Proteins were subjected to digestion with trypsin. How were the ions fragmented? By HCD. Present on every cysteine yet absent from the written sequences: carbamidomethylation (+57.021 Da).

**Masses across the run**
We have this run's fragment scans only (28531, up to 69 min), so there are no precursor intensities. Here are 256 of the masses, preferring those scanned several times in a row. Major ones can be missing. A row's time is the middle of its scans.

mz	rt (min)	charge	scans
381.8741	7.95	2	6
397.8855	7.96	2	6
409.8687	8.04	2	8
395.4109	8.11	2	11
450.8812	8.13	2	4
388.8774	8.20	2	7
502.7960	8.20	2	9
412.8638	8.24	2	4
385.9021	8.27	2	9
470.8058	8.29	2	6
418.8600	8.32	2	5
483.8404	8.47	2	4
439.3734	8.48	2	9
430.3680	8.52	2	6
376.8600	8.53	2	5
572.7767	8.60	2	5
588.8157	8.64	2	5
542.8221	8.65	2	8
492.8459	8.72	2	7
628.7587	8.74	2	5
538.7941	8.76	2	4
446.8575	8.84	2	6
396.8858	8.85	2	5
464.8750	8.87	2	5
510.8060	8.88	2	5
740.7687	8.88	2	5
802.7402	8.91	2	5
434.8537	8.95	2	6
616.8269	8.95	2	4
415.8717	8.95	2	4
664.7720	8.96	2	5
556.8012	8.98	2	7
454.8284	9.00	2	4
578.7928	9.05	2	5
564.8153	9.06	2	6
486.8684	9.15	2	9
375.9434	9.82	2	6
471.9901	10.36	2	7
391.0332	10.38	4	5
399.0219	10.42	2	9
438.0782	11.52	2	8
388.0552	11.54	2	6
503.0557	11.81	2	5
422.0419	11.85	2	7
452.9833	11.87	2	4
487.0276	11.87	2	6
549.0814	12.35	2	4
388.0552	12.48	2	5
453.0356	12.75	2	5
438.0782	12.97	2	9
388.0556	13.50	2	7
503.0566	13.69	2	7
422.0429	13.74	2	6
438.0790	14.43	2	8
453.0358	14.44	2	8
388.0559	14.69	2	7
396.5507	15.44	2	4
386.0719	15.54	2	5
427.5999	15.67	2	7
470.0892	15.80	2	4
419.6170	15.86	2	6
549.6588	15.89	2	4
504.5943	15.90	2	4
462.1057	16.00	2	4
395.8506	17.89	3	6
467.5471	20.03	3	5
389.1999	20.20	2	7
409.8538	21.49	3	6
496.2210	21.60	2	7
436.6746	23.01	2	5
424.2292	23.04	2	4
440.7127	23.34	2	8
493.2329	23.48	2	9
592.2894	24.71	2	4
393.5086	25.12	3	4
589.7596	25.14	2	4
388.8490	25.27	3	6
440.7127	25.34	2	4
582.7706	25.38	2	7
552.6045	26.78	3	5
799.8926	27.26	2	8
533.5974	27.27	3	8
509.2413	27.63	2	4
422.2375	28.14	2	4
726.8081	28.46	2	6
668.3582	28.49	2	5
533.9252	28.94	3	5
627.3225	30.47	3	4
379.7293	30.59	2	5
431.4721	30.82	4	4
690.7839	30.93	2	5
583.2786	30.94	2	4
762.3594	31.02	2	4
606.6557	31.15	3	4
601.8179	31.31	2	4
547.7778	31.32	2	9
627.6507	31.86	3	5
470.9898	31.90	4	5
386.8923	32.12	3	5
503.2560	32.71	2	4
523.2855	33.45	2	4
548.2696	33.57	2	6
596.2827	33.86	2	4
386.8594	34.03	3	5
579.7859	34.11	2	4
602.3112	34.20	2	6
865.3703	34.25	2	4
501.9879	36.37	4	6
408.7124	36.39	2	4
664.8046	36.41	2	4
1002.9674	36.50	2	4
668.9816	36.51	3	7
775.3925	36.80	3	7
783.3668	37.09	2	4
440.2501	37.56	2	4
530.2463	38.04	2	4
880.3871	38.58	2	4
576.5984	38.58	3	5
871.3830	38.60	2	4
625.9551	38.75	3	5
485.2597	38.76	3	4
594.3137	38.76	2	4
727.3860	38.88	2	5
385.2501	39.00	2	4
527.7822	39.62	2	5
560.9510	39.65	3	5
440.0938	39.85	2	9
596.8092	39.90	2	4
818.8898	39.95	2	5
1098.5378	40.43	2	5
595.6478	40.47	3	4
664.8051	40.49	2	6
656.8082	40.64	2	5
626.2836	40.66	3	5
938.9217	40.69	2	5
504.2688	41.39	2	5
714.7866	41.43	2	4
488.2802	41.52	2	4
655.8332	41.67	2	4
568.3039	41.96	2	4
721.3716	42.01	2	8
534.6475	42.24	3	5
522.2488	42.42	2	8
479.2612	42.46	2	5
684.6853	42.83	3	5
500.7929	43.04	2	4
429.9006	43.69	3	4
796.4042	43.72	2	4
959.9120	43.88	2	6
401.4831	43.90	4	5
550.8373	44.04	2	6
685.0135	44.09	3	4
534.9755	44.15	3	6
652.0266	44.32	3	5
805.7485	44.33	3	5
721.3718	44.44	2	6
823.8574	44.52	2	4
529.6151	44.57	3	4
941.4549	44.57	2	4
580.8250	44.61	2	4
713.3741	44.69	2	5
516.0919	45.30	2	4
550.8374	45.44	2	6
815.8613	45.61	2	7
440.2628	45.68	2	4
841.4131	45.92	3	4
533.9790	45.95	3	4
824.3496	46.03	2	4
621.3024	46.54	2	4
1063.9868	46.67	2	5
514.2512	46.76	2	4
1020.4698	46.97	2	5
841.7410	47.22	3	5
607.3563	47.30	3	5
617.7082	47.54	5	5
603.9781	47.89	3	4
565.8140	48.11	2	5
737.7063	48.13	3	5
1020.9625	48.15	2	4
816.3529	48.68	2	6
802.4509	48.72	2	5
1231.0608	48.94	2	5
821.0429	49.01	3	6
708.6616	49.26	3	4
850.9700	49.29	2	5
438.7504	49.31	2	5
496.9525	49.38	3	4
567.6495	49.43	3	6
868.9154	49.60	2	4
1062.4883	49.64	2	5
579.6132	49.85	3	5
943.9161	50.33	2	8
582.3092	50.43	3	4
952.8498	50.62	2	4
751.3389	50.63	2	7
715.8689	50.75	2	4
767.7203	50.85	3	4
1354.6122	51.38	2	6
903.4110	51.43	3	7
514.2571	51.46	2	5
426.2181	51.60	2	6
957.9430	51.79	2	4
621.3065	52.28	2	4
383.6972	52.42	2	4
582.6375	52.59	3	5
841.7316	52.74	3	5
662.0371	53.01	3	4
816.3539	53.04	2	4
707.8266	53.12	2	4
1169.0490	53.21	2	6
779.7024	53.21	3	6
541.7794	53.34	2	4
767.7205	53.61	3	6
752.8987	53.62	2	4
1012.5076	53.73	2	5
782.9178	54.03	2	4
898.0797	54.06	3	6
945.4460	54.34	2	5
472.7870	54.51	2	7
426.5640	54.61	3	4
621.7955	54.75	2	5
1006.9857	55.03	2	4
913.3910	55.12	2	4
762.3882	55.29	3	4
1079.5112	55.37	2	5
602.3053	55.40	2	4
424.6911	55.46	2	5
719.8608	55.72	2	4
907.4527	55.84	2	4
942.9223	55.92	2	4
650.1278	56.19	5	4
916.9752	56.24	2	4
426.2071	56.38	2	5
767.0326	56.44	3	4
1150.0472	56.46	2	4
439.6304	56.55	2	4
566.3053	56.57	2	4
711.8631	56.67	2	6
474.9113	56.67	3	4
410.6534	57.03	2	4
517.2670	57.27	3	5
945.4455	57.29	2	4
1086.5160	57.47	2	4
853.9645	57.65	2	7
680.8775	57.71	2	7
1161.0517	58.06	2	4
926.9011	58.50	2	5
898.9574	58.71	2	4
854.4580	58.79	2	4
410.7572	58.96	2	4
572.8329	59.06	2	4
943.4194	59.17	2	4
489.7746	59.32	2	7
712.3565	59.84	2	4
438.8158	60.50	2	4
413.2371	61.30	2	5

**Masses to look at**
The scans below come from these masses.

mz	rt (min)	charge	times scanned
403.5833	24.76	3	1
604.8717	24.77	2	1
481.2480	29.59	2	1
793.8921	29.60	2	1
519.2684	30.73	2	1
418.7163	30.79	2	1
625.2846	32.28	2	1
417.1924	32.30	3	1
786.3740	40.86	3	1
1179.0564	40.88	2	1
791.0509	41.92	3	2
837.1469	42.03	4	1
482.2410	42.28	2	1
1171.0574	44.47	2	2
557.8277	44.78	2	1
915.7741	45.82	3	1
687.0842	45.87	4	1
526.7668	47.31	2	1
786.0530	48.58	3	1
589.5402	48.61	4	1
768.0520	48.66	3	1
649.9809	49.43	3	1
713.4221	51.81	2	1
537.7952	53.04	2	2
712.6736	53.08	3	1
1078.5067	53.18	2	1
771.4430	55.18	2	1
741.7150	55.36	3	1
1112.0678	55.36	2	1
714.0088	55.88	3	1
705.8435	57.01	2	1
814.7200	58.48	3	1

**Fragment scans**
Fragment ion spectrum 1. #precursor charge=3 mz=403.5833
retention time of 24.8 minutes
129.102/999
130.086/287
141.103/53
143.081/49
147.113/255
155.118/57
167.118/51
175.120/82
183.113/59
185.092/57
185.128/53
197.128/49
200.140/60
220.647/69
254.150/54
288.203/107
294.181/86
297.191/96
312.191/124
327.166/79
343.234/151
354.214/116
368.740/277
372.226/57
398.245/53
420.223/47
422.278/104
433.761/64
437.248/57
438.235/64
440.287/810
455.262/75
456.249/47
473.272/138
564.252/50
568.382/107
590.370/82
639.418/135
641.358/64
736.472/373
Leading candidate: KAATTPAKPPVK
Chance of being right: 99%
Ions assigned:
* 147.113 = y1
* 343.234 = y3
* 440.287 = y4
* 220.647 = y4^2
* 568.382 = y5
* 639.418 = y6
* 736.472 = y7
* 368.740 = y7^2
* 200.140 = b2
* 372.226 = b4
* 473.272 = b5
* 641.358 = b7
* 433.761 = b9^2
* 129.102 = y1-H2O
* 130.086 = y1-NH3
* 422.278 = y4-H2O
* 183.113 = b2-NH3
* 254.150 = b3-NH3
* 354.214 = b4-H2O
* 455.262 = b5-H2O
* 456.249 = b5-NH3
* 143.081 = int. AA
* 197.128 = int. PV
* 294.181 = int. PPV
* 297.191 = int. PAK
* 590.370 = int. PAKPPV

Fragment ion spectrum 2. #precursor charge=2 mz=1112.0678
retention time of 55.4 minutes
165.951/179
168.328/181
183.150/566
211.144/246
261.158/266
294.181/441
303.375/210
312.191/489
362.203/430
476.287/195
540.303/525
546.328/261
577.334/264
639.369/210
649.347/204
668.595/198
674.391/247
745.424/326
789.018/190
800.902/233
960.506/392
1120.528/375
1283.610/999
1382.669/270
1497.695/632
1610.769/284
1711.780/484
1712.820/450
Leading candidate: LSTPITLDVYCSQAQALTGGK
Chance of being right: 99%
Ions assigned:
* 261.158 = y3
* 362.203 = y4
* 546.328 = y6
* 674.391 = y7
* 745.424 = y8
* 960.506 = y10
* 1120.528 = y11
* 1283.610 = y12
* 1382.669 = y13
* 1497.695 = y14
* 1610.769 = y15
* 183.150 = int. PI-CO
* 211.144 = int. PI
* 294.181 = int. TPI-H2O
* 312.191 = int. TPI
* 540.303 = int. PITLD
* 639.369 = int. PITLDV

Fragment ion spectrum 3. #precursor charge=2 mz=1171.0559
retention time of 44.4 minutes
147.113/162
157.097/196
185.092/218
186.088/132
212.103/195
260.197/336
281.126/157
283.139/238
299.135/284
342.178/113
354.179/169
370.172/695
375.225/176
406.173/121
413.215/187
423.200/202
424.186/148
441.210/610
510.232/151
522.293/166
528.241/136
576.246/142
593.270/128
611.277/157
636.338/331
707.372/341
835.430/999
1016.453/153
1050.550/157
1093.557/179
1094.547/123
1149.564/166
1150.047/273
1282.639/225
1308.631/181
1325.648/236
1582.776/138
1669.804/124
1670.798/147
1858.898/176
Leading candidate: SPNAASTSSNVTMTR(+0.98)GAANFDIK
Chance of being right: 90%
Ions assigned:
* 147.113 = y1
* 260.197 = y2
* 375.225 = y3
* 522.293 = y4
* 636.338 = y5
* 707.372 = y6
* 835.430 = y8
* 1093.557 = y10
* 1325.648 = y12
* 185.092 = b2
* 299.135 = b3
* 370.172 = b4
* 441.210 = b5
* 528.241 = b6
* 1016.453 = b11
* 1308.631 = y12-NH3
* 281.126 = b3-H2O
* 423.200 = b5-H2O
* 424.186 = b5-NH3
* 510.232 = b6-H2O
* 611.277 = b7-H2O
* 157.097 = a2
* 342.178 = a4
* 413.215 = a5
* 186.088 = int. NA
* 212.103 = int. PN
* 283.139 = int. PNA
* 354.179 = int. PNAA

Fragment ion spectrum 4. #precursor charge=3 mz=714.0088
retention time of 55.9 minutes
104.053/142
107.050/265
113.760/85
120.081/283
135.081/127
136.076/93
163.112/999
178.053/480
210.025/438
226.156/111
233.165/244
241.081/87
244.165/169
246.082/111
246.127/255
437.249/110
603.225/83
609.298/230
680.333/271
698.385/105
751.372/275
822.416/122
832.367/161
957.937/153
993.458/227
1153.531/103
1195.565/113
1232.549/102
Leading candidate: FIDDGGNLLMAGNAAAGDVYR
Chance of being right: 90%
Ions assigned:
* 437.249 = y3
* 609.298 = y5
* 680.333 = y6
* 751.372 = y7
* 822.416 = y8
* 993.458 = y10
* 1195.565 = y12
* 832.367 = b8
* 233.165 = a2
* 104.053 = Imm-M
* 120.081 = Imm-F
* 136.076 = Imm-Y

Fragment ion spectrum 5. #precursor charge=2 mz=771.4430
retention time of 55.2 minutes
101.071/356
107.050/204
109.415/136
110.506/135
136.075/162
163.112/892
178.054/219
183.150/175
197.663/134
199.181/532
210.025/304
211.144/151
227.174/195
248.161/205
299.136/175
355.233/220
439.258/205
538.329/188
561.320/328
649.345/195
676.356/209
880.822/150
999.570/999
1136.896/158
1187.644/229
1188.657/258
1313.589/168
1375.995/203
Leading candidate: LLQSTPLLDVVDTK
Chance of being right: 90%
Ions assigned:
* 248.161 = y2
* 561.320 = y5
* 676.356 = y6
* 999.570 = y9
* 1187.644 = y11
* 227.174 = b2
* 355.233 = b3
* 649.345 = y12-H2O^2
* 199.181 = a2
* 183.150 = int. PL-CO
* 211.144 = int. PL
* 101.071 = Imm-Q
* 1188.657 = y11 13C

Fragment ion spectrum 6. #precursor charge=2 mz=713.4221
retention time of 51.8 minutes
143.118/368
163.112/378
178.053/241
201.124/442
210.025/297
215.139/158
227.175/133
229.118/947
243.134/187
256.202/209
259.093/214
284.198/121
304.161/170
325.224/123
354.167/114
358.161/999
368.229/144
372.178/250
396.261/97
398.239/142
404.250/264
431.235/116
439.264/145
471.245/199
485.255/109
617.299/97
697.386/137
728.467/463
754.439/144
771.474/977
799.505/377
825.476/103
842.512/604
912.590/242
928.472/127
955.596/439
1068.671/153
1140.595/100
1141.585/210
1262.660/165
Leading candidate: VEEILAPLR(+0.98)ASVK
Chance of being right: 90%
Ions assigned:
* 404.250 = y4
* 771.474 = y7
* 842.512 = y8
* 955.596 = y9
* 1068.671 = y10
* 229.118 = b2
* 358.161 = b3
* 471.245 = b4
* 754.439 = y7-NH3
* 825.476 = y8-NH3
* 201.124 = a2
* 215.139 = int. EI-CO
* 227.175 = int. IL
* 243.134 = int. EI
* 259.093 = int. EE
* 354.167 = int. EEI-H2O
* 368.229 = int. PLR(+0.98)
* 372.178 = int. EEI
* 439.264 = int. APLR(+0.98)

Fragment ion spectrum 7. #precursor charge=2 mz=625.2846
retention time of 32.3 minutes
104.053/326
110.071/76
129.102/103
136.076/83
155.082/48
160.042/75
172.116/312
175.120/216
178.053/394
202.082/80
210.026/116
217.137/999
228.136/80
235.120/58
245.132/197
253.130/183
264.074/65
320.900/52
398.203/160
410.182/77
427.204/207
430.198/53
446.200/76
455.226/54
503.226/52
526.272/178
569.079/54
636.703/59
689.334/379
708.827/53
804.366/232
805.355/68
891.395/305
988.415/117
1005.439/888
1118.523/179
Leading candidate: MLNSDYVHDR
Chance of being right: 99%
Ions assigned:
* 175.120 = y1
* 427.204 = y3
* 526.272 = y4
* 689.334 = y5
* 804.366 = y6
* 891.395 = y7
* 1005.439 = y8
* 503.226 = y8^2
* 1118.523 = y9
* 245.132 = b2
* 446.200 = b4
* 410.182 = y3-NH3
* 988.415 = y8-NH3
* 805.355 = b7-H2O
* 217.137 = a2
* 202.082 = int. NS
* 228.136 = int. LN
* 104.053 = Imm-M
* 110.071 = Imm-H
* 136.076 = Imm-Y

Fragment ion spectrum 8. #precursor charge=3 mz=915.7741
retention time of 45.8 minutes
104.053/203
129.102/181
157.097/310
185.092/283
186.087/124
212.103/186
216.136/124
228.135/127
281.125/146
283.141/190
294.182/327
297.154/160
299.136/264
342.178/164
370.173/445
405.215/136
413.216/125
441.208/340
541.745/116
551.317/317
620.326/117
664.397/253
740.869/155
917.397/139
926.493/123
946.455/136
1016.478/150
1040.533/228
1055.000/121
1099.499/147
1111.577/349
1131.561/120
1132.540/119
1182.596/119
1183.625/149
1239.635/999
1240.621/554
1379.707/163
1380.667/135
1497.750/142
Relative to scan 3, this peptide measures about 404.20 Da heavier. The peaks in common include scan 3's b2, b3, b4 and b5. Moved by the same mass: that scan's y1 to 551.317 (y4 here), y2 to 664.397 (y5 here), y4 to 926.493 (y7 here), y5 to 1040.533 (y8 here), y6 to 1111.577 (y9 here).
Leading candidate: SPNAASTSSN(+0.98)VTMTRGAANFDIKEFK
Chance of being right: 75%
Also possible: SPNAASTSSNVTMTRGAANFDIKEFK selected as M+1 (prob. 10%)
The 1 Da shift has two readings: isotope or deamidation.
Ions assigned (first sequence):
* 294.182 = y2
* 551.317 = y4
* 664.397 = y5
* 926.493 = y7
* 1040.533 = y8
* 1111.577 = y9
* 1182.596 = y10
* 1239.635 = y11
* 620.326 = y11^2
* 185.092 = b2
* 299.136 = b3
* 370.173 = b4
* 441.208 = b5
* 129.102 = y1-H2O
* 405.215 = y3-H2O
* 281.125 = b3-H2O
* 157.097 = a2
* 342.178 = a4
* 413.216 = a5
* 186.087 = int. NA
* 212.103 = int. PN
* 283.141 = int. PNA
* 104.053 = Imm-M

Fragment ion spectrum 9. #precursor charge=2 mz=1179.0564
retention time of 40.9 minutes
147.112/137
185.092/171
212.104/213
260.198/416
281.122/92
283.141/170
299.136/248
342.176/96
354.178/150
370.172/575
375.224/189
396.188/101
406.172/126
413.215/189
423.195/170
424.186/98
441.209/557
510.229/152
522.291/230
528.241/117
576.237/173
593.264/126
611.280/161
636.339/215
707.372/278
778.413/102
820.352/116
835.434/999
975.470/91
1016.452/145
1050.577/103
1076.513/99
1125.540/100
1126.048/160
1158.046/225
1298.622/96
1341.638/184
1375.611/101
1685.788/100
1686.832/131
Compared with scan 3, this peptide measures about 16.00 Da heavier. Shared peaks include that scan's b6, y1, y2, y3, y4, y5, y6 and y8.
Leading candidate: SPNAASTSSN(+0.98)VTM(+15.99)TRGAANFDIK
Chance of being right: 75%
Also possible: SPNAASTSSNVTM(+15.99)TRGAANFDIK selected as M+1 (prob. 10%); SPNAASTSSNVTM(+15.99)TRGAAN(+0.98)FDIK (prob. 5%)
The 1 Da shift has two readings: isotope or deamidation.
Ions assigned (first sequence):
* 147.112 = y1
* 260.198 = y2
* 375.224 = y3
* 522.291 = y4
* 636.339 = y5
* 707.372 = y6
* 778.413 = y7
* 835.434 = y8
* 185.092 = b2
* 299.136 = b3
* 370.172 = b4
* 441.209 = b5
* 528.241 = b6
* 281.122 = b3-H2O
* 423.195 = b5-H2O
* 424.186 = b5-NH3
* 510.229 = b6-H2O
* 611.280 = b7-H2O
* 342.176 = a4
* 413.215 = a5
* 212.104 = int. PN
* 283.141 = int. PNA
* 354.178 = int. PNAA

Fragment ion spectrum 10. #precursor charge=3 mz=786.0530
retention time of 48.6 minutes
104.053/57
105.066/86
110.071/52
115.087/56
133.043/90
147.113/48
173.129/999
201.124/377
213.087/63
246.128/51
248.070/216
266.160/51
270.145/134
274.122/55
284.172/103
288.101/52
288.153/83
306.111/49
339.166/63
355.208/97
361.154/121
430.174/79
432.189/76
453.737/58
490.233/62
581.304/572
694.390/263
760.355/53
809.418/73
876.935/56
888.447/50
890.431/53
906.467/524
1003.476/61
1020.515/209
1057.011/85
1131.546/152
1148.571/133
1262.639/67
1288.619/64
Leading candidate: SLSCLASSMIRQN(+0.98)PDLPEAHK selected as M+1
Chance of being right: 45%
Also possible: SLSCLASSMIRQ(+0.98)NPDLPEAHK selected as M+1 (prob. 30%); SLSCLASSMIRQNPDLPEAHK selected as M+2 (prob. 15%)
The 1 Da shift has two readings: isotope or deamidation.
Ions assigned (first sequence):
* 147.113 = y1
* 284.172 = y2
* 355.208 = y3
* 581.304 = y5
* 694.390 = y6
* 809.418 = y7
* 906.467 = y8
* 453.737 = y8^2
* 201.124 = b2
* 288.153 = b3
* 266.160 = y2-H2O
* 1003.476 = y9-H2O
* 1131.546 = y10-H2O
* 1288.619 = y11-NH3
* 270.145 = b3-H2O
* 430.174 = b4-H2O
* 173.129 = a2
* 213.087 = int. N(+0.98)P
* 246.128 = int. CL-CO
* 248.070 = int. SC
* 274.122 = int. CL
* 288.101 = int. SSM-H2O
* 306.111 = int. SSM
* 361.154 = int. LSC
* 432.189 = int. SCLA
* 104.053 = Imm-M
* 110.071 = Imm-H
* 133.043 = Imm-C(cam)

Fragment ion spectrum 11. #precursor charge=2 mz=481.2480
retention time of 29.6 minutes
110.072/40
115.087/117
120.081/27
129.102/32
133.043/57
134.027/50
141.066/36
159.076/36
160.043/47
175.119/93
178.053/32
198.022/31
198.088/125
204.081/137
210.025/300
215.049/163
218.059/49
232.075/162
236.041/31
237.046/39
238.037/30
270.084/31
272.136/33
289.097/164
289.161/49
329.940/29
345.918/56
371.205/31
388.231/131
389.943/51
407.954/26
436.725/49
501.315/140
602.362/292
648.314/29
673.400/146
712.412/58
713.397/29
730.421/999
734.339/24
Leading candidate: ACGATIVNR
Chance of being right: 99%
Ions assigned:
* 175.119 = y1
* 289.161 = y2
* 388.231 = y3
* 501.315 = y4
* 602.362 = y5
* 673.400 = y6
* 730.421 = y7
* 232.075 = b2
* 289.097 = b3
* 272.136 = y2-NH3
* 371.205 = y3-NH3
* 712.412 = y7-H2O
* 713.397 = y7-NH3
* 436.725 = y8-H2O^2
* 204.081 = a2
* 218.059 = int. CG
* 133.043 = Imm-C(cam)

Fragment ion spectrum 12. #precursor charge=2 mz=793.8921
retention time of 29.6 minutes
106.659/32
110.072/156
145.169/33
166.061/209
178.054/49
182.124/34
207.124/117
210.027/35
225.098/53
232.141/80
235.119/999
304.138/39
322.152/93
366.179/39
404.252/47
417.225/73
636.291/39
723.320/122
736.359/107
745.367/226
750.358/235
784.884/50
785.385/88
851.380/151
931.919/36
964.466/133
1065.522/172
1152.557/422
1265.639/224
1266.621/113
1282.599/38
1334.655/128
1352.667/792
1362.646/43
Leading candidate: unknown

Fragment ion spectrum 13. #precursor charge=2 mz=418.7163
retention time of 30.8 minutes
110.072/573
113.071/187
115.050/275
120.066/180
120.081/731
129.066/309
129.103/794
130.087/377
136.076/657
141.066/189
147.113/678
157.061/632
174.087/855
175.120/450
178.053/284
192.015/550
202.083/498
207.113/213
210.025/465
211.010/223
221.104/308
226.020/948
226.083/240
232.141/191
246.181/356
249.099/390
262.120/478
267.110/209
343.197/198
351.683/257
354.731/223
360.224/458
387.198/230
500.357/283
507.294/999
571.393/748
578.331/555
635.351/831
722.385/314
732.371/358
Leading candidate: NSGAFNVK
Chance of being right: 99%
Ions assigned:
* 147.113 = y1
* 246.181 = y2
* 360.224 = y3
* 507.294 = y4
* 578.331 = y5
* 635.351 = y6
* 722.385 = y7
* 202.083 = b2
* 129.103 = y1-H2O
* 130.087 = y1-NH3
* 343.197 = y3-NH3
* 174.087 = a2
* 120.081 = Imm-F

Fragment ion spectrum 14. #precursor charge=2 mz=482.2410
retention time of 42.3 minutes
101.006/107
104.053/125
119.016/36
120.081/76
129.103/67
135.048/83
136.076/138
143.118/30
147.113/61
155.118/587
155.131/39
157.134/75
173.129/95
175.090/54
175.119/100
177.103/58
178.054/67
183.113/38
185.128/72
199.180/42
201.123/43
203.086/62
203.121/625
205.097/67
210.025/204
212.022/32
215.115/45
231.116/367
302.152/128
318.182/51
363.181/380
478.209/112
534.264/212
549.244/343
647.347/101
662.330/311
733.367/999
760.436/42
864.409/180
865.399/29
Leading candidate: VMALADMGR
Chance of being right: 99%
Ions assigned:
* 175.119 = y1
* 363.181 = y3
* 478.209 = y4
* 549.244 = y5
* 662.330 = y6
* 733.367 = y7
* 864.409 = y8
* 231.116 = b2
* 302.152 = b3
* 215.115 = y2-NH3
* 203.121 = a2
* 157.134 = int. AL-CO
* 175.090 = int. MA-CO
* 185.128 = int. AL
* 203.086 = int. MA
* 104.053 = Imm-M

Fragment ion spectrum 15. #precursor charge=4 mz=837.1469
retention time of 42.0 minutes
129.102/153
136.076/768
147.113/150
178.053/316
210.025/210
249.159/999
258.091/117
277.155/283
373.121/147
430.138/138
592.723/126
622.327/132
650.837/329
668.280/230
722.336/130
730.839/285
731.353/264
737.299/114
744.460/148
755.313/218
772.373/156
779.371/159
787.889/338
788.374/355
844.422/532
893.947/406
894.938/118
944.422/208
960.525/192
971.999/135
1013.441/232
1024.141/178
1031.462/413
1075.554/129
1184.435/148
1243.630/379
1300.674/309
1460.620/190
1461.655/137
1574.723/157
Leading candidate: YISPSHCVSPCDGVVLNCGPADTDKIEQVK
Chance of being right: 90%
Ions assigned:
* 147.113 = y1
* 744.460 = y6
* 960.525 = y8
* 1075.554 = y9
* 1243.630 = y11
* 622.327 = y11^2
* 1300.674 = y12
* 650.837 = y12^2
* 1574.723 = y14
* 787.889 = y14^2
* 844.422 = y15^2
* 893.947 = y16^2
* 971.999 = y18^2
* 772.373 = y21^3
* 277.155 = b2
* 944.422 = b8
* 1031.462 = b9
* 1460.620 = b13
* 129.102 = y1-H2O
* 722.336 = y13-NH3^2
* 779.371 = y14-NH3^2
* 1013.441 = b9-H2O
* 249.159 = a2
* 258.091 = int. PC
* 430.138 = int. PCDG
* 668.280 = int. PSHCVS
* 136.076 = Imm-Y

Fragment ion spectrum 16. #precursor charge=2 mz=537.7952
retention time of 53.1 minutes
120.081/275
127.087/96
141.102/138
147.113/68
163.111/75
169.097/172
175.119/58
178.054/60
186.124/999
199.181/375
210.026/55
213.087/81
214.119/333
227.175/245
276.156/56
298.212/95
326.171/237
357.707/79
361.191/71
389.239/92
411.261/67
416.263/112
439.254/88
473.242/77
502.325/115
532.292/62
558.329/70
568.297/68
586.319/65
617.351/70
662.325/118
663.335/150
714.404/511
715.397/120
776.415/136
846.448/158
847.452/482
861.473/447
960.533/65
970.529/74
Leading candidate: NVFPDLLEK
Chance of being right: 99%
Ions assigned:
* 147.113 = y1
* 276.156 = y2
* 389.239 = y3
* 502.325 = y4
* 617.351 = y5
* 714.404 = y6
* 357.707 = y6^2
* 861.473 = y7
* 960.533 = y8
* 214.119 = b2
* 361.191 = b3
* 186.124 = a2
* 213.087 = int. PD
* 326.171 = int. PDL
* 439.254 = int. PDLL
* 473.242 = int. FPDL
* 568.297 = int. PDLLE
* 120.081 = Imm-F
Another precursor seems to contribute: LLALMDLQR (2+), giving y1 175.119, b2 227.175, b3 298.212, y3 416.263, y5 662.325, y7 846.448

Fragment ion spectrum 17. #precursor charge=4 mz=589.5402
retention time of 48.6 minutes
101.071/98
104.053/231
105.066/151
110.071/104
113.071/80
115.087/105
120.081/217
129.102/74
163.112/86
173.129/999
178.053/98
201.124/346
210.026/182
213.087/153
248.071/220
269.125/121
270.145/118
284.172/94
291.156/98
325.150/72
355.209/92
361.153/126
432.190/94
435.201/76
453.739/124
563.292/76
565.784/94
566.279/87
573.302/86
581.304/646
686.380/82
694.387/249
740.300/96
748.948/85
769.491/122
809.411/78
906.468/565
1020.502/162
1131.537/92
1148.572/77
Leading candidate: SLSCLASSMIRQN(+0.98)PDLPEAHK
Chance of being right: 65%
Also possible: SLSCLASSMIRQ(+0.98)NPDLPEAHK (prob. 20%); SLSCLASSMIRQNPDLPEAHK selected as M+1 (prob. 5%)
The 1 Da shift has two readings: isotope or deamidation.
Ions assigned (first sequence):
* 284.172 = y2
* 355.209 = y3
* 581.304 = y5
* 291.156 = y5^2
* 694.387 = y6
* 809.411 = y7
* 906.468 = y8
* 453.739 = y8^2
* 201.124 = b2
* 129.102 = y1-H2O
* 563.292 = y5-H2O
* 1131.537 = y10-H2O
* 566.279 = y10-H2O^2
* 270.145 = b3-H2O
* 173.129 = a2
* 213.087 = int. N(+0.98)P
* 248.071 = int. SC
* 361.153 = int. LSC
* 432.190 = int. SCLA
* 435.201 = int. PEAH
* 101.071 = Imm-Q
* 104.053 = Imm-M
* 110.071 = Imm-H

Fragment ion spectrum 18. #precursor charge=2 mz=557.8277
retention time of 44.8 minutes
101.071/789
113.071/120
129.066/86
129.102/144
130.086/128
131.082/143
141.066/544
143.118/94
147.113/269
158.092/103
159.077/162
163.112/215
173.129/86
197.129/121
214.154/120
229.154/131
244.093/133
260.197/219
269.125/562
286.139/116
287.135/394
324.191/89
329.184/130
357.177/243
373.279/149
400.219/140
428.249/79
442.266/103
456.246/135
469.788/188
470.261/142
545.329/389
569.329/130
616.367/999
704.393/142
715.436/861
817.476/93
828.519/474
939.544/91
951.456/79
Leading candidate: GTQLVAGDLIK
Chance of being right: 99%
Ions assigned:
* 147.113 = y1
* 260.197 = y2
* 373.279 = y3
* 545.329 = y5
* 616.367 = y6
* 715.436 = y7
* 828.519 = y8
* 159.077 = b2
* 287.135 = b3
* 400.219 = b4
* 129.102 = y1-H2O
* 130.086 = y1-NH3
* 939.544 = y9-NH3
* 469.788 = y9-H2O^2
* 141.066 = b2-H2O
* 269.125 = b3-H2O
* 131.082 = a2
* 129.066 = int. AG
* 244.093 = int. AGD
* 286.139 = int. GDL
* 357.177 = int. AGDL
* 442.266 = int. TQLV
* 101.071 = Imm-Q

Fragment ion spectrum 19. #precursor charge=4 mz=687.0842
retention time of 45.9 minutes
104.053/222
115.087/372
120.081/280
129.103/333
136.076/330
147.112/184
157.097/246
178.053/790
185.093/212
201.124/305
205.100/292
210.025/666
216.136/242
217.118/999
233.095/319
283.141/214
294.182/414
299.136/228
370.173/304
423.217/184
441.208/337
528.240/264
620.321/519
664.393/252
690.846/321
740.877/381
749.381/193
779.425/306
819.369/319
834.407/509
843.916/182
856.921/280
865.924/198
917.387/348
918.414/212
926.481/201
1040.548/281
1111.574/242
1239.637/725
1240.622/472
Relative to scan 3, this peptide measures about 404.21 Da heavier. Recurring here: that scan's b2, b3, b4, b5, b6 and y1. Shifted by that mass: that scan's y2 to 664.393 (y5 here), y3 to 779.425 (y6 here), y5 to 1040.548 (y8 here), y6 to 1111.574 (y9 here), y8 to 1239.637 (y11 here).
Leading candidate: SPNAASTSSNVTMTR(+0.98)GAANFDIKEFK
Chance of being right: 99%
Ions assigned:
* 147.112 = y1
* 294.182 = y2
* 423.217 = y3
* 664.393 = y5
* 779.425 = y6
* 926.481 = y7
* 1040.548 = y8
* 1111.574 = y9
* 1239.637 = y11
* 620.321 = y11^2
* 749.381 = y13^2
* 185.093 = b2
* 299.136 = b3
* 370.173 = b4
* 441.208 = b5
* 528.240 = b6
* 917.387 = b10
* 129.103 = y1-H2O
* 740.877 = y13-NH3^2
* 856.921 = y15-NH3^2
* 157.097 = a2
* 201.124 = int. VT
* 205.100 = int. TM-CO
* 233.095 = int. TM
* 283.141 = int. PNA
* 104.053 = Imm-M
* 120.081 = Imm-F

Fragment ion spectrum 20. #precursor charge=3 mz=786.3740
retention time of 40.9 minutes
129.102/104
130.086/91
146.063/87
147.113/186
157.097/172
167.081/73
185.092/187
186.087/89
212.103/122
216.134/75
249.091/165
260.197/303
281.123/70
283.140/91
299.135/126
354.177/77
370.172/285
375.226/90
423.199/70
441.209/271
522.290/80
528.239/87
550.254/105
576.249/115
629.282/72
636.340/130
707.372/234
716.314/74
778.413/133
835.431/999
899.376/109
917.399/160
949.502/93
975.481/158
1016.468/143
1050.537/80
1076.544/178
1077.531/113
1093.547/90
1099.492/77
Against scan 3, the neutral mass is about 16.00 Da heavier. The peaks in common include scan 3's y1, y2, y3, y4, y5, y6, y8 and y10.
Leading candidate: SPNAASTSSNVTM(+15.99)TR(+0.98)GAANFDIK
Chance of being right: 99%
Ions assigned:
* 147.113 = y1
* 260.197 = y2
* 375.226 = y3
* 522.290 = y4
* 636.340 = y5
* 707.372 = y6
* 778.413 = y7
* 835.431 = y8
* 1093.547 = y10
* 185.092 = b2
* 299.135 = b3
* 370.172 = b4
* 441.209 = b5
* 528.239 = b6
* 629.282 = b7
* 716.314 = b8
* 917.399 = b10
* 1016.468 = b11
* 129.102 = y1-H2O
* 130.086 = y1-NH3
* 975.481 = y9-NH3
* 1076.544 = y10-NH3
* 167.081 = b2-H2O
* 281.123 = b3-H2O
* 423.199 = b5-H2O
* 899.376 = b10-H2O
* 1099.492 = b12-H2O
* 157.097 = a2
* 186.087 = int. NA
* 212.103 = int. PN
* 249.091 = int. TM(+15.99)
* 283.140 = int. PNA
* 354.177 = int. PNAA

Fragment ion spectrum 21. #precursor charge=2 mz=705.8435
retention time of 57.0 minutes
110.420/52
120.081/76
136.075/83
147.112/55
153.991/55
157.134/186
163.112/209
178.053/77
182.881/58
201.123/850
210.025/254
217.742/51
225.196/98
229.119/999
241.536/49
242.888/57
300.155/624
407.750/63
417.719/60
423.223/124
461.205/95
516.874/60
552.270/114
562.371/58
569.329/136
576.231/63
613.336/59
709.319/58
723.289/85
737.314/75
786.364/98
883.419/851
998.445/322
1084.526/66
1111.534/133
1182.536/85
Leading candidate: DLAIDPSFEFEK
Chance of being right: 99%
Ions assigned:
* 147.112 = y1
* 423.223 = y3
* 552.270 = y4
* 786.364 = y6
* 883.419 = y7
* 998.445 = y8
* 1111.534 = y9
* 229.119 = b2
* 300.155 = b3
* 201.123 = a2
* 461.205 = int. PSFE
* 737.314 = int. PSFEFE
* 120.081 = Imm-F

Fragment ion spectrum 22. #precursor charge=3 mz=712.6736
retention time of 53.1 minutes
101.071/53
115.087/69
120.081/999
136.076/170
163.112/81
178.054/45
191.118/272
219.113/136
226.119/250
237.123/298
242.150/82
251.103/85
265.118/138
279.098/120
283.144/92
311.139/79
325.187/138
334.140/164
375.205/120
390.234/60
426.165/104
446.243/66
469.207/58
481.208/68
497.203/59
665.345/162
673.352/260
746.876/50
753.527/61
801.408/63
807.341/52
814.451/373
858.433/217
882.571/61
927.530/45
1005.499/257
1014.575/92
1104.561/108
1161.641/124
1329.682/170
Leading candidate: FADYFYPQVFGGAPADKDK
Chance of being right: 99%
Ions assigned:
* 390.234 = y3
* 673.352 = y6
* 801.408 = y8
* 858.433 = y9
* 1005.499 = y10
* 1104.561 = y11
* 1329.682 = y13
* 665.345 = y13^2
* 746.876 = y14^2
* 219.113 = b2
* 334.140 = b3
* 497.203 = b4
* 807.341 = b6
* 191.118 = a2
* 469.207 = a4
* 226.119 = int. PQ
* 251.103 = int. DY-CO
* 279.098 = int. DY
* 283.144 = int. YF-CO
* 311.139 = int. YF
* 325.187 = int. PQV
* 426.165 = int. DYF
* 101.071 = Imm-Q
* 120.081 = Imm-F
* 136.076 = Imm-Y
Another precursor seems to contribute: TYFSLPATVAPMK (2+), giving b2 265.118, y3 375.205, y4 446.243, y8 814.451, y9 927.530, y11 1161.641

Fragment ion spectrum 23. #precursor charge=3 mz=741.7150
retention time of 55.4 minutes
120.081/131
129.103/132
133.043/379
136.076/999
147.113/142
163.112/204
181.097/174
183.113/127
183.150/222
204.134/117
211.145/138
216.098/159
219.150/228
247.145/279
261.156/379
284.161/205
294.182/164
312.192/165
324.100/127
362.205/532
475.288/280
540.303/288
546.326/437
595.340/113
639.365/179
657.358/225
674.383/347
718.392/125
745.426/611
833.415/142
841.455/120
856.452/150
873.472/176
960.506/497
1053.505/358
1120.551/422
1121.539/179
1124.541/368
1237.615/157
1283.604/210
The same neutral mass as scan 2, in a different charge state and at about the same time. The peaks in common include scan 2's y3, y4, y6, y7, y8, y10, y11 and y12.
Leading candidate: LSTPITLDVYCSQAQALTGGK
Chance of being right: 99%
Ions assigned:
* 147.113 = y1
* 204.134 = y2
* 261.156 = y3
* 362.205 = y4
* 475.288 = y5
* 546.326 = y6
* 674.383 = y7
* 745.426 = y8
* 873.472 = y9
* 960.506 = y10
* 1120.551 = y11
* 1283.604 = y12
* 129.103 = y1-H2O
* 657.358 = y7-NH3
* 856.452 = y9-NH3
* 183.113 = b2-H2O
* 284.161 = b3-H2O
* 595.340 = b6-H2O
* 183.150 = int. PI-CO
* 211.145 = int. PI
* 216.098 = int. SQ
* 294.182 = int. TPI-H2O
* 312.192 = int. TPI
* 324.100 = int. YC
* 540.303 = int. PITLD
* 133.043 = Imm-C(cam)
* 136.076 = Imm-Y
Another precursor seems to contribute: VFLAGYDLTPTMR (2+), giving b2 247.145, y6 718.392, y7 833.415, y9 1053.505, y10 1124.541

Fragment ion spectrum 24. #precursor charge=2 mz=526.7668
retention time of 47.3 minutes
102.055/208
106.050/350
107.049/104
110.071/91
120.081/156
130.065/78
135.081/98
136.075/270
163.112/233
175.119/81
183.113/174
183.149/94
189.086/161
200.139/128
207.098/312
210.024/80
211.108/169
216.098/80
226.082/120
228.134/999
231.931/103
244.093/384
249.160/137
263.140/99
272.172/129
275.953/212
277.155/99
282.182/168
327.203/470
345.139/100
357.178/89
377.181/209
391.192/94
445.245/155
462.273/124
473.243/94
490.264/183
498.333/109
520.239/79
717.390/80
Leading candidate: LNVYINETS
Chance of being right: 99%
Ions assigned:
* 106.050 = y1
* 207.098 = y2
* 228.134 = b2
* 327.203 = b3
* 490.264 = b4
* 717.390 = b6
* 189.086 = y2-H2O
* 211.108 = b2-NH3
* 473.243 = b4-NH3
* 200.139 = a2
* 462.273 = a4
* 216.098 = int. NE-CO
* 226.082 = int. NE-H2O
* 244.093 = int. NE
* 249.160 = int. YI-CO
* 263.140 = int. VY
* 277.155 = int. YI
* 345.139 = int. NET
* 357.178 = int. INE
* 377.181 = int. NVY
* 520.239 = int. YINE
* 102.055 = Imm-E
* 136.075 = Imm-Y

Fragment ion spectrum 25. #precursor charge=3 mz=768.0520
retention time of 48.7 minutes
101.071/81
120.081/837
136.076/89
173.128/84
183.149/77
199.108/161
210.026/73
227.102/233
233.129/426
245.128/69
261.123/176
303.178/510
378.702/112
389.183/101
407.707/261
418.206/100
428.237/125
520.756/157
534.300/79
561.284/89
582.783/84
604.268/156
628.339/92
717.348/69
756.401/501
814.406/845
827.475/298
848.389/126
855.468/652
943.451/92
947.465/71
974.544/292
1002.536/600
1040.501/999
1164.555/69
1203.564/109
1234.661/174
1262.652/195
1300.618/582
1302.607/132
Leading candidate: GRLETAQVFPYPEPLADDQR
Chance of being right: 99%
Ions assigned:
* 303.178 = y2
* 418.206 = y3
* 604.268 = y5
* 717.348 = y6
* 814.406 = y7
* 407.707 = y7^2
* 943.451 = y8
* 1040.501 = y9
* 520.756 = y9^2
* 1203.564 = y10
* 1300.618 = y11
* 628.339 = b6
* 756.401 = b7
* 378.702 = b7^2
* 855.468 = b8
* 428.237 = b8^2
* 1002.536 = b9
* 1262.652 = b11
* 827.475 = a8
* 974.544 = a9
* 1234.661 = a11
* 199.108 = int. PE-CO
* 227.102 = int. PE
* 233.129 = int. PY-CO
* 245.128 = int. FP
* 261.123 = int. PY
* 101.071 = Imm-Q
* 120.081 = Imm-F
* 136.076 = Imm-Y

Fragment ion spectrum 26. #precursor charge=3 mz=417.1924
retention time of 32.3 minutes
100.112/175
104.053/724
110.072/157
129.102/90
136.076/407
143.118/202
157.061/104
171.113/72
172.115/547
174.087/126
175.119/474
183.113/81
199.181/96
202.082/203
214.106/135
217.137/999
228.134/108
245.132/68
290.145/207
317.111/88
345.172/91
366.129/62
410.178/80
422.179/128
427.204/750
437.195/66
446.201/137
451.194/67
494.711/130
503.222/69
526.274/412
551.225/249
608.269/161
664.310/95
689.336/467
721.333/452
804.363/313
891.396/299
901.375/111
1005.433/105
The same neutral mass as scan 7, in a different charge state and at about the same time. Shared peaks include that scan's y1, y3, y4, y5, y6, y7, y8 and y8^2.
Leading candidate: MLNSDYVHDR
Chance of being right: 99%
Ions assigned:
* 175.119 = y1
* 290.145 = y2
* 427.204 = y3
* 214.106 = y3^2
* 526.274 = y4
* 689.336 = y5
* 345.172 = y5^2
* 804.363 = y6
* 891.396 = y7
* 1005.433 = y8
* 503.222 = y8^2
* 245.132 = b2
* 446.201 = b4
* 410.178 = y3-NH3
* 437.195 = y7-H2O^2
* 494.711 = y8-NH3^2
* 217.137 = a2
* 174.087 = int. NS-CO
* 202.082 = int. NS
* 228.134 = int. LN
* 317.111 = int. NSD
* 366.129 = int. SDY
* 104.053 = Imm-M
* 110.072 = Imm-H
* 136.076 = Imm-Y

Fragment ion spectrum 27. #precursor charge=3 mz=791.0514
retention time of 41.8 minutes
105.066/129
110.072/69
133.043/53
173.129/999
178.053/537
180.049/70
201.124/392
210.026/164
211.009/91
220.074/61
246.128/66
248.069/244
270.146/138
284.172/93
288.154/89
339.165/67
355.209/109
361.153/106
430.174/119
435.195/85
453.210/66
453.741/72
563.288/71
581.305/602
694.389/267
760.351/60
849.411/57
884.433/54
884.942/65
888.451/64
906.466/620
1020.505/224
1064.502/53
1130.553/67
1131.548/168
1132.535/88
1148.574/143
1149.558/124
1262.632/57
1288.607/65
Leading candidate: SLSCLASSM(+15.99)IRQN(+0.98)PDLPEAHK
Chance of being right: 65%
Also possible: SLSCLASSM(+15.99)IRQ(+0.98)NPDLPEAHK (prob. 20%); SLSCLASSM(+15.99)IRQNPDLPEAHK selected as M+1 (prob. 5%)
The 1 Da shift has two readings: isotope or deamidation.
Ions assigned (first sequence):
* 284.172 = y2
* 355.209 = y3
* 581.305 = y5
* 694.389 = y6
* 906.466 = y8
* 453.741 = y8^2
* 1149.558 = y10
* 201.124 = b2
* 288.154 = b3
* 563.288 = y5-H2O
* 888.451 = y8-H2O
* 1131.548 = y10-H2O
* 1132.535 = y10-NH3
* 270.146 = b3-H2O
* 430.174 = b4-H2O
* 173.129 = a2
* 220.074 = int. SC-CO
* 248.069 = int. SC
* 361.153 = int. LSC
* 110.072 = Imm-H
* 133.043 = Imm-C(cam)

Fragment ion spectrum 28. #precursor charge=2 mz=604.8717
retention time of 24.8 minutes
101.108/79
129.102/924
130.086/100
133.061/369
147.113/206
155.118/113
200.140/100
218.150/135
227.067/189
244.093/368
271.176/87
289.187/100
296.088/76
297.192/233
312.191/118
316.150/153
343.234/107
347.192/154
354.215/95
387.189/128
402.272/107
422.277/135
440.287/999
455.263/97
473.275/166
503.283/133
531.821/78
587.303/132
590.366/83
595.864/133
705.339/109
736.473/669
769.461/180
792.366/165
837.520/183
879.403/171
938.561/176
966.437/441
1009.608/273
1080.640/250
Same neutral mass as scan 1, at another charge and at about the same time. The peaks in common include that scan's b2, b5, y1, y3, y4 and y7.
Leading candidate: KAATTPAKPPVK
Chance of being right: 99%
Ions assigned:
* 147.113 = y1
* 343.234 = y3
* 440.287 = y4
* 736.473 = y7
* 837.520 = y8
* 938.561 = y9
* 1009.608 = y10
* 1080.640 = y11
* 200.140 = b2
* 271.176 = b3
* 473.275 = b5
* 769.461 = b8
* 531.821 = b11^2
* 129.102 = y1-H2O
* 130.086 = y1-NH3
* 422.277 = y4-H2O
* 354.215 = b4-H2O
* 455.263 = b5-H2O
* 101.108 = a1
* 595.864 = precursor-H2O^2
* 297.192 = int. PAK
* 590.366 = int. PAKPPV

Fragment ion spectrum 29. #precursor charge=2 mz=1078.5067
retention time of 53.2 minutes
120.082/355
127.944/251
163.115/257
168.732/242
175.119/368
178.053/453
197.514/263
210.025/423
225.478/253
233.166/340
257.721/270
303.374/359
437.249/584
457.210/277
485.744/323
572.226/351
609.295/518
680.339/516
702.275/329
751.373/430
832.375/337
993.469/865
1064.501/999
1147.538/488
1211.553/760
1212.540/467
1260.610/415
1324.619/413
Compared with scan 4, the neutral mass is about 15.99 Da heavier. The peaks in common include scan 4's b8, y3, y5, y6, y7 and y10. Moved by the same mass: scan 4's y12 to 1211.553.
Leading candidate: FIDDGGNLLM(+15.99)AGNAAAGDVYR
Chance of being right: 90%
Ions assigned:
* 175.119 = y1
* 437.249 = y3
* 609.295 = y5
* 680.339 = y6
* 751.373 = y7
* 993.469 = y10
* 1064.501 = y11
* 1211.553 = y12
* 1324.619 = y13
* 832.375 = b8
* 1147.538 = y12-CH4SO
* 702.275 = b7-NH3
* 233.166 = a2
* 120.082 = Imm-F

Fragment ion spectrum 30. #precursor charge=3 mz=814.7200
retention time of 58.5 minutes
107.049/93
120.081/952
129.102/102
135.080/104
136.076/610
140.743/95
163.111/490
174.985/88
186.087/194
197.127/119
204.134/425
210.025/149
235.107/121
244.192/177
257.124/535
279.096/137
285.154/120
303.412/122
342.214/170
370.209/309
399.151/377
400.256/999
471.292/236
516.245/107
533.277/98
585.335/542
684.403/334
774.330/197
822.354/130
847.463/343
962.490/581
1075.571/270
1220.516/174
Leading candidate: AANLYSSDPDADFLDYVNAPVGK
Chance of being right: 99%
Ions assigned:
* 204.134 = y2
* 400.256 = y4
* 471.292 = y5
* 585.335 = y6
* 684.403 = y7
* 847.463 = y8
* 962.490 = y9
* 1075.571 = y10
* 257.124 = b3
* 370.209 = b4
* 533.277 = b5
* 822.354 = b8
* 1220.516 = b12
* 129.102 = y1-H2O
* 516.245 = b5-NH3
* 342.214 = a4
* 186.087 = int. AN
* 197.127 = int. PV
* 279.096 = int. DY
* 285.154 = int. VNA
* 399.151 = int. DPDA
* 120.081 = Imm-F
* 136.076 = Imm-Y

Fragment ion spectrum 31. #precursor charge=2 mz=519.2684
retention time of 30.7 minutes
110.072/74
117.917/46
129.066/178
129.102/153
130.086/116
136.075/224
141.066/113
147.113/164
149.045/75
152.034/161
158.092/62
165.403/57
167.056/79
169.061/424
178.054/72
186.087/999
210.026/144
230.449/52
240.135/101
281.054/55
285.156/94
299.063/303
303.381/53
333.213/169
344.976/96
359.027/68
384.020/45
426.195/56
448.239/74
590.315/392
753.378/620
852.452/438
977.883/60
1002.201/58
Leading candidate: GQVYAADSVK
Chance of being right: 99%
Ions assigned:
* 147.113 = y1
* 333.213 = y3
* 448.239 = y4
* 590.315 = y6
* 753.378 = y7
* 852.452 = y8
* 186.087 = b2
* 285.156 = b3
* 129.102 = y1-H2O
* 130.086 = y1-NH3
* 169.061 = b2-NH3
* 158.092 = a2
* 136.075 = Imm-Y

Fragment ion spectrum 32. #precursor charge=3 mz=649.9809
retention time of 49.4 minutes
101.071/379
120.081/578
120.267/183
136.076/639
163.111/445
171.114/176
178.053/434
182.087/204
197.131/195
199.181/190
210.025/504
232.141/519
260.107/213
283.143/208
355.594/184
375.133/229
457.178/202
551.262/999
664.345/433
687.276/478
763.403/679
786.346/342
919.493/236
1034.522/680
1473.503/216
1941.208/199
Leading candidate: VCDPSQVQN(+0.98)GVVIGFDGR
Chance of being right: 90%
Ions assigned:
* 232.141 = y2
* 551.262 = y5
* 664.345 = y6
* 763.403 = y7
* 919.493 = y9
* 1034.522 = y10
* 260.107 = b2
* 375.133 = b3
* 687.276 = b6
* 786.346 = b7
* 171.114 = int. IG
* 101.071 = Imm-Q
* 120.081 = Imm-F

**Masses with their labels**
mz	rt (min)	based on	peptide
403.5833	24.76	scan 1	KAATTPAKPPVK
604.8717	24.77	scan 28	KAATTPAKPPVK
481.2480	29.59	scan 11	ACGATIVNR
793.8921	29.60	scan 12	no label
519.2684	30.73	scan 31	GQVYAADSVK
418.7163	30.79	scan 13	NSGAFNVK
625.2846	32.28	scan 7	MLNSDYVHDR
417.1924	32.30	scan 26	MLNSDYVHDR
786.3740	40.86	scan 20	SPNAASTSSNVTM(+15.99)TR(+0.98)GAANFDIK
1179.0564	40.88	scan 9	SPNAASTSSN(+0.98)VTM(+15.99)TRGAANFDIK (uncertain)
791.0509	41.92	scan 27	SLSCLASSM(+15.99)IRQN(+0.98)PDLPEAHK (uncertain)
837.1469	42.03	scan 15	YISPSHCVSPCDGVVLNCGPADTDKIEQVK
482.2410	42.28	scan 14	VMALADMGR
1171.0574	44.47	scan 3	SPNAASTSSNVTMTR(+0.98)GAANFDIK
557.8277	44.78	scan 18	GTQLVAGDLIK
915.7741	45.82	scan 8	SPNAASTSSN(+0.98)VTMTRGAANFDIKEFK (uncertain)
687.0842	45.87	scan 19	SPNAASTSSNVTMTR(+0.98)GAANFDIKEFK
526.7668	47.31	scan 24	LNVYINETS
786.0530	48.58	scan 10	SLSCLASSMIRQN(+0.98)PDLPEAHK selected as M+1 (uncertain)
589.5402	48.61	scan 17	SLSCLASSMIRQN(+0.98)PDLPEAHK (uncertain)
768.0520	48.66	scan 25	GRLETAQVFPYPEPLADDQR
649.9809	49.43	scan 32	VCDPSQVQN(+0.98)GVVIGFDGR
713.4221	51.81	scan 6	VEEILAPLR(+0.98)ASVK
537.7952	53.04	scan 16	NVFPDLLEK
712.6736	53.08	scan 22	FADYFYPQVFGGAPADKDK
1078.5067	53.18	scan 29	FIDDGGNLLM(+15.99)AGNAAAGDVYR
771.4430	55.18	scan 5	LLQSTPLLDVVDTK
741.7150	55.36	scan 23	LSTPITLDVYCSQAQALTGGK
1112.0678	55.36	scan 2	LSTPITLDVYCSQAQALTGGK
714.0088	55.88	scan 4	FIDDGGNLLMAGNAAAGDVYR
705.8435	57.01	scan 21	DLAIDPSFEFEK
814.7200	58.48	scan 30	AANLYSSDPDADFLDYVNAPVGK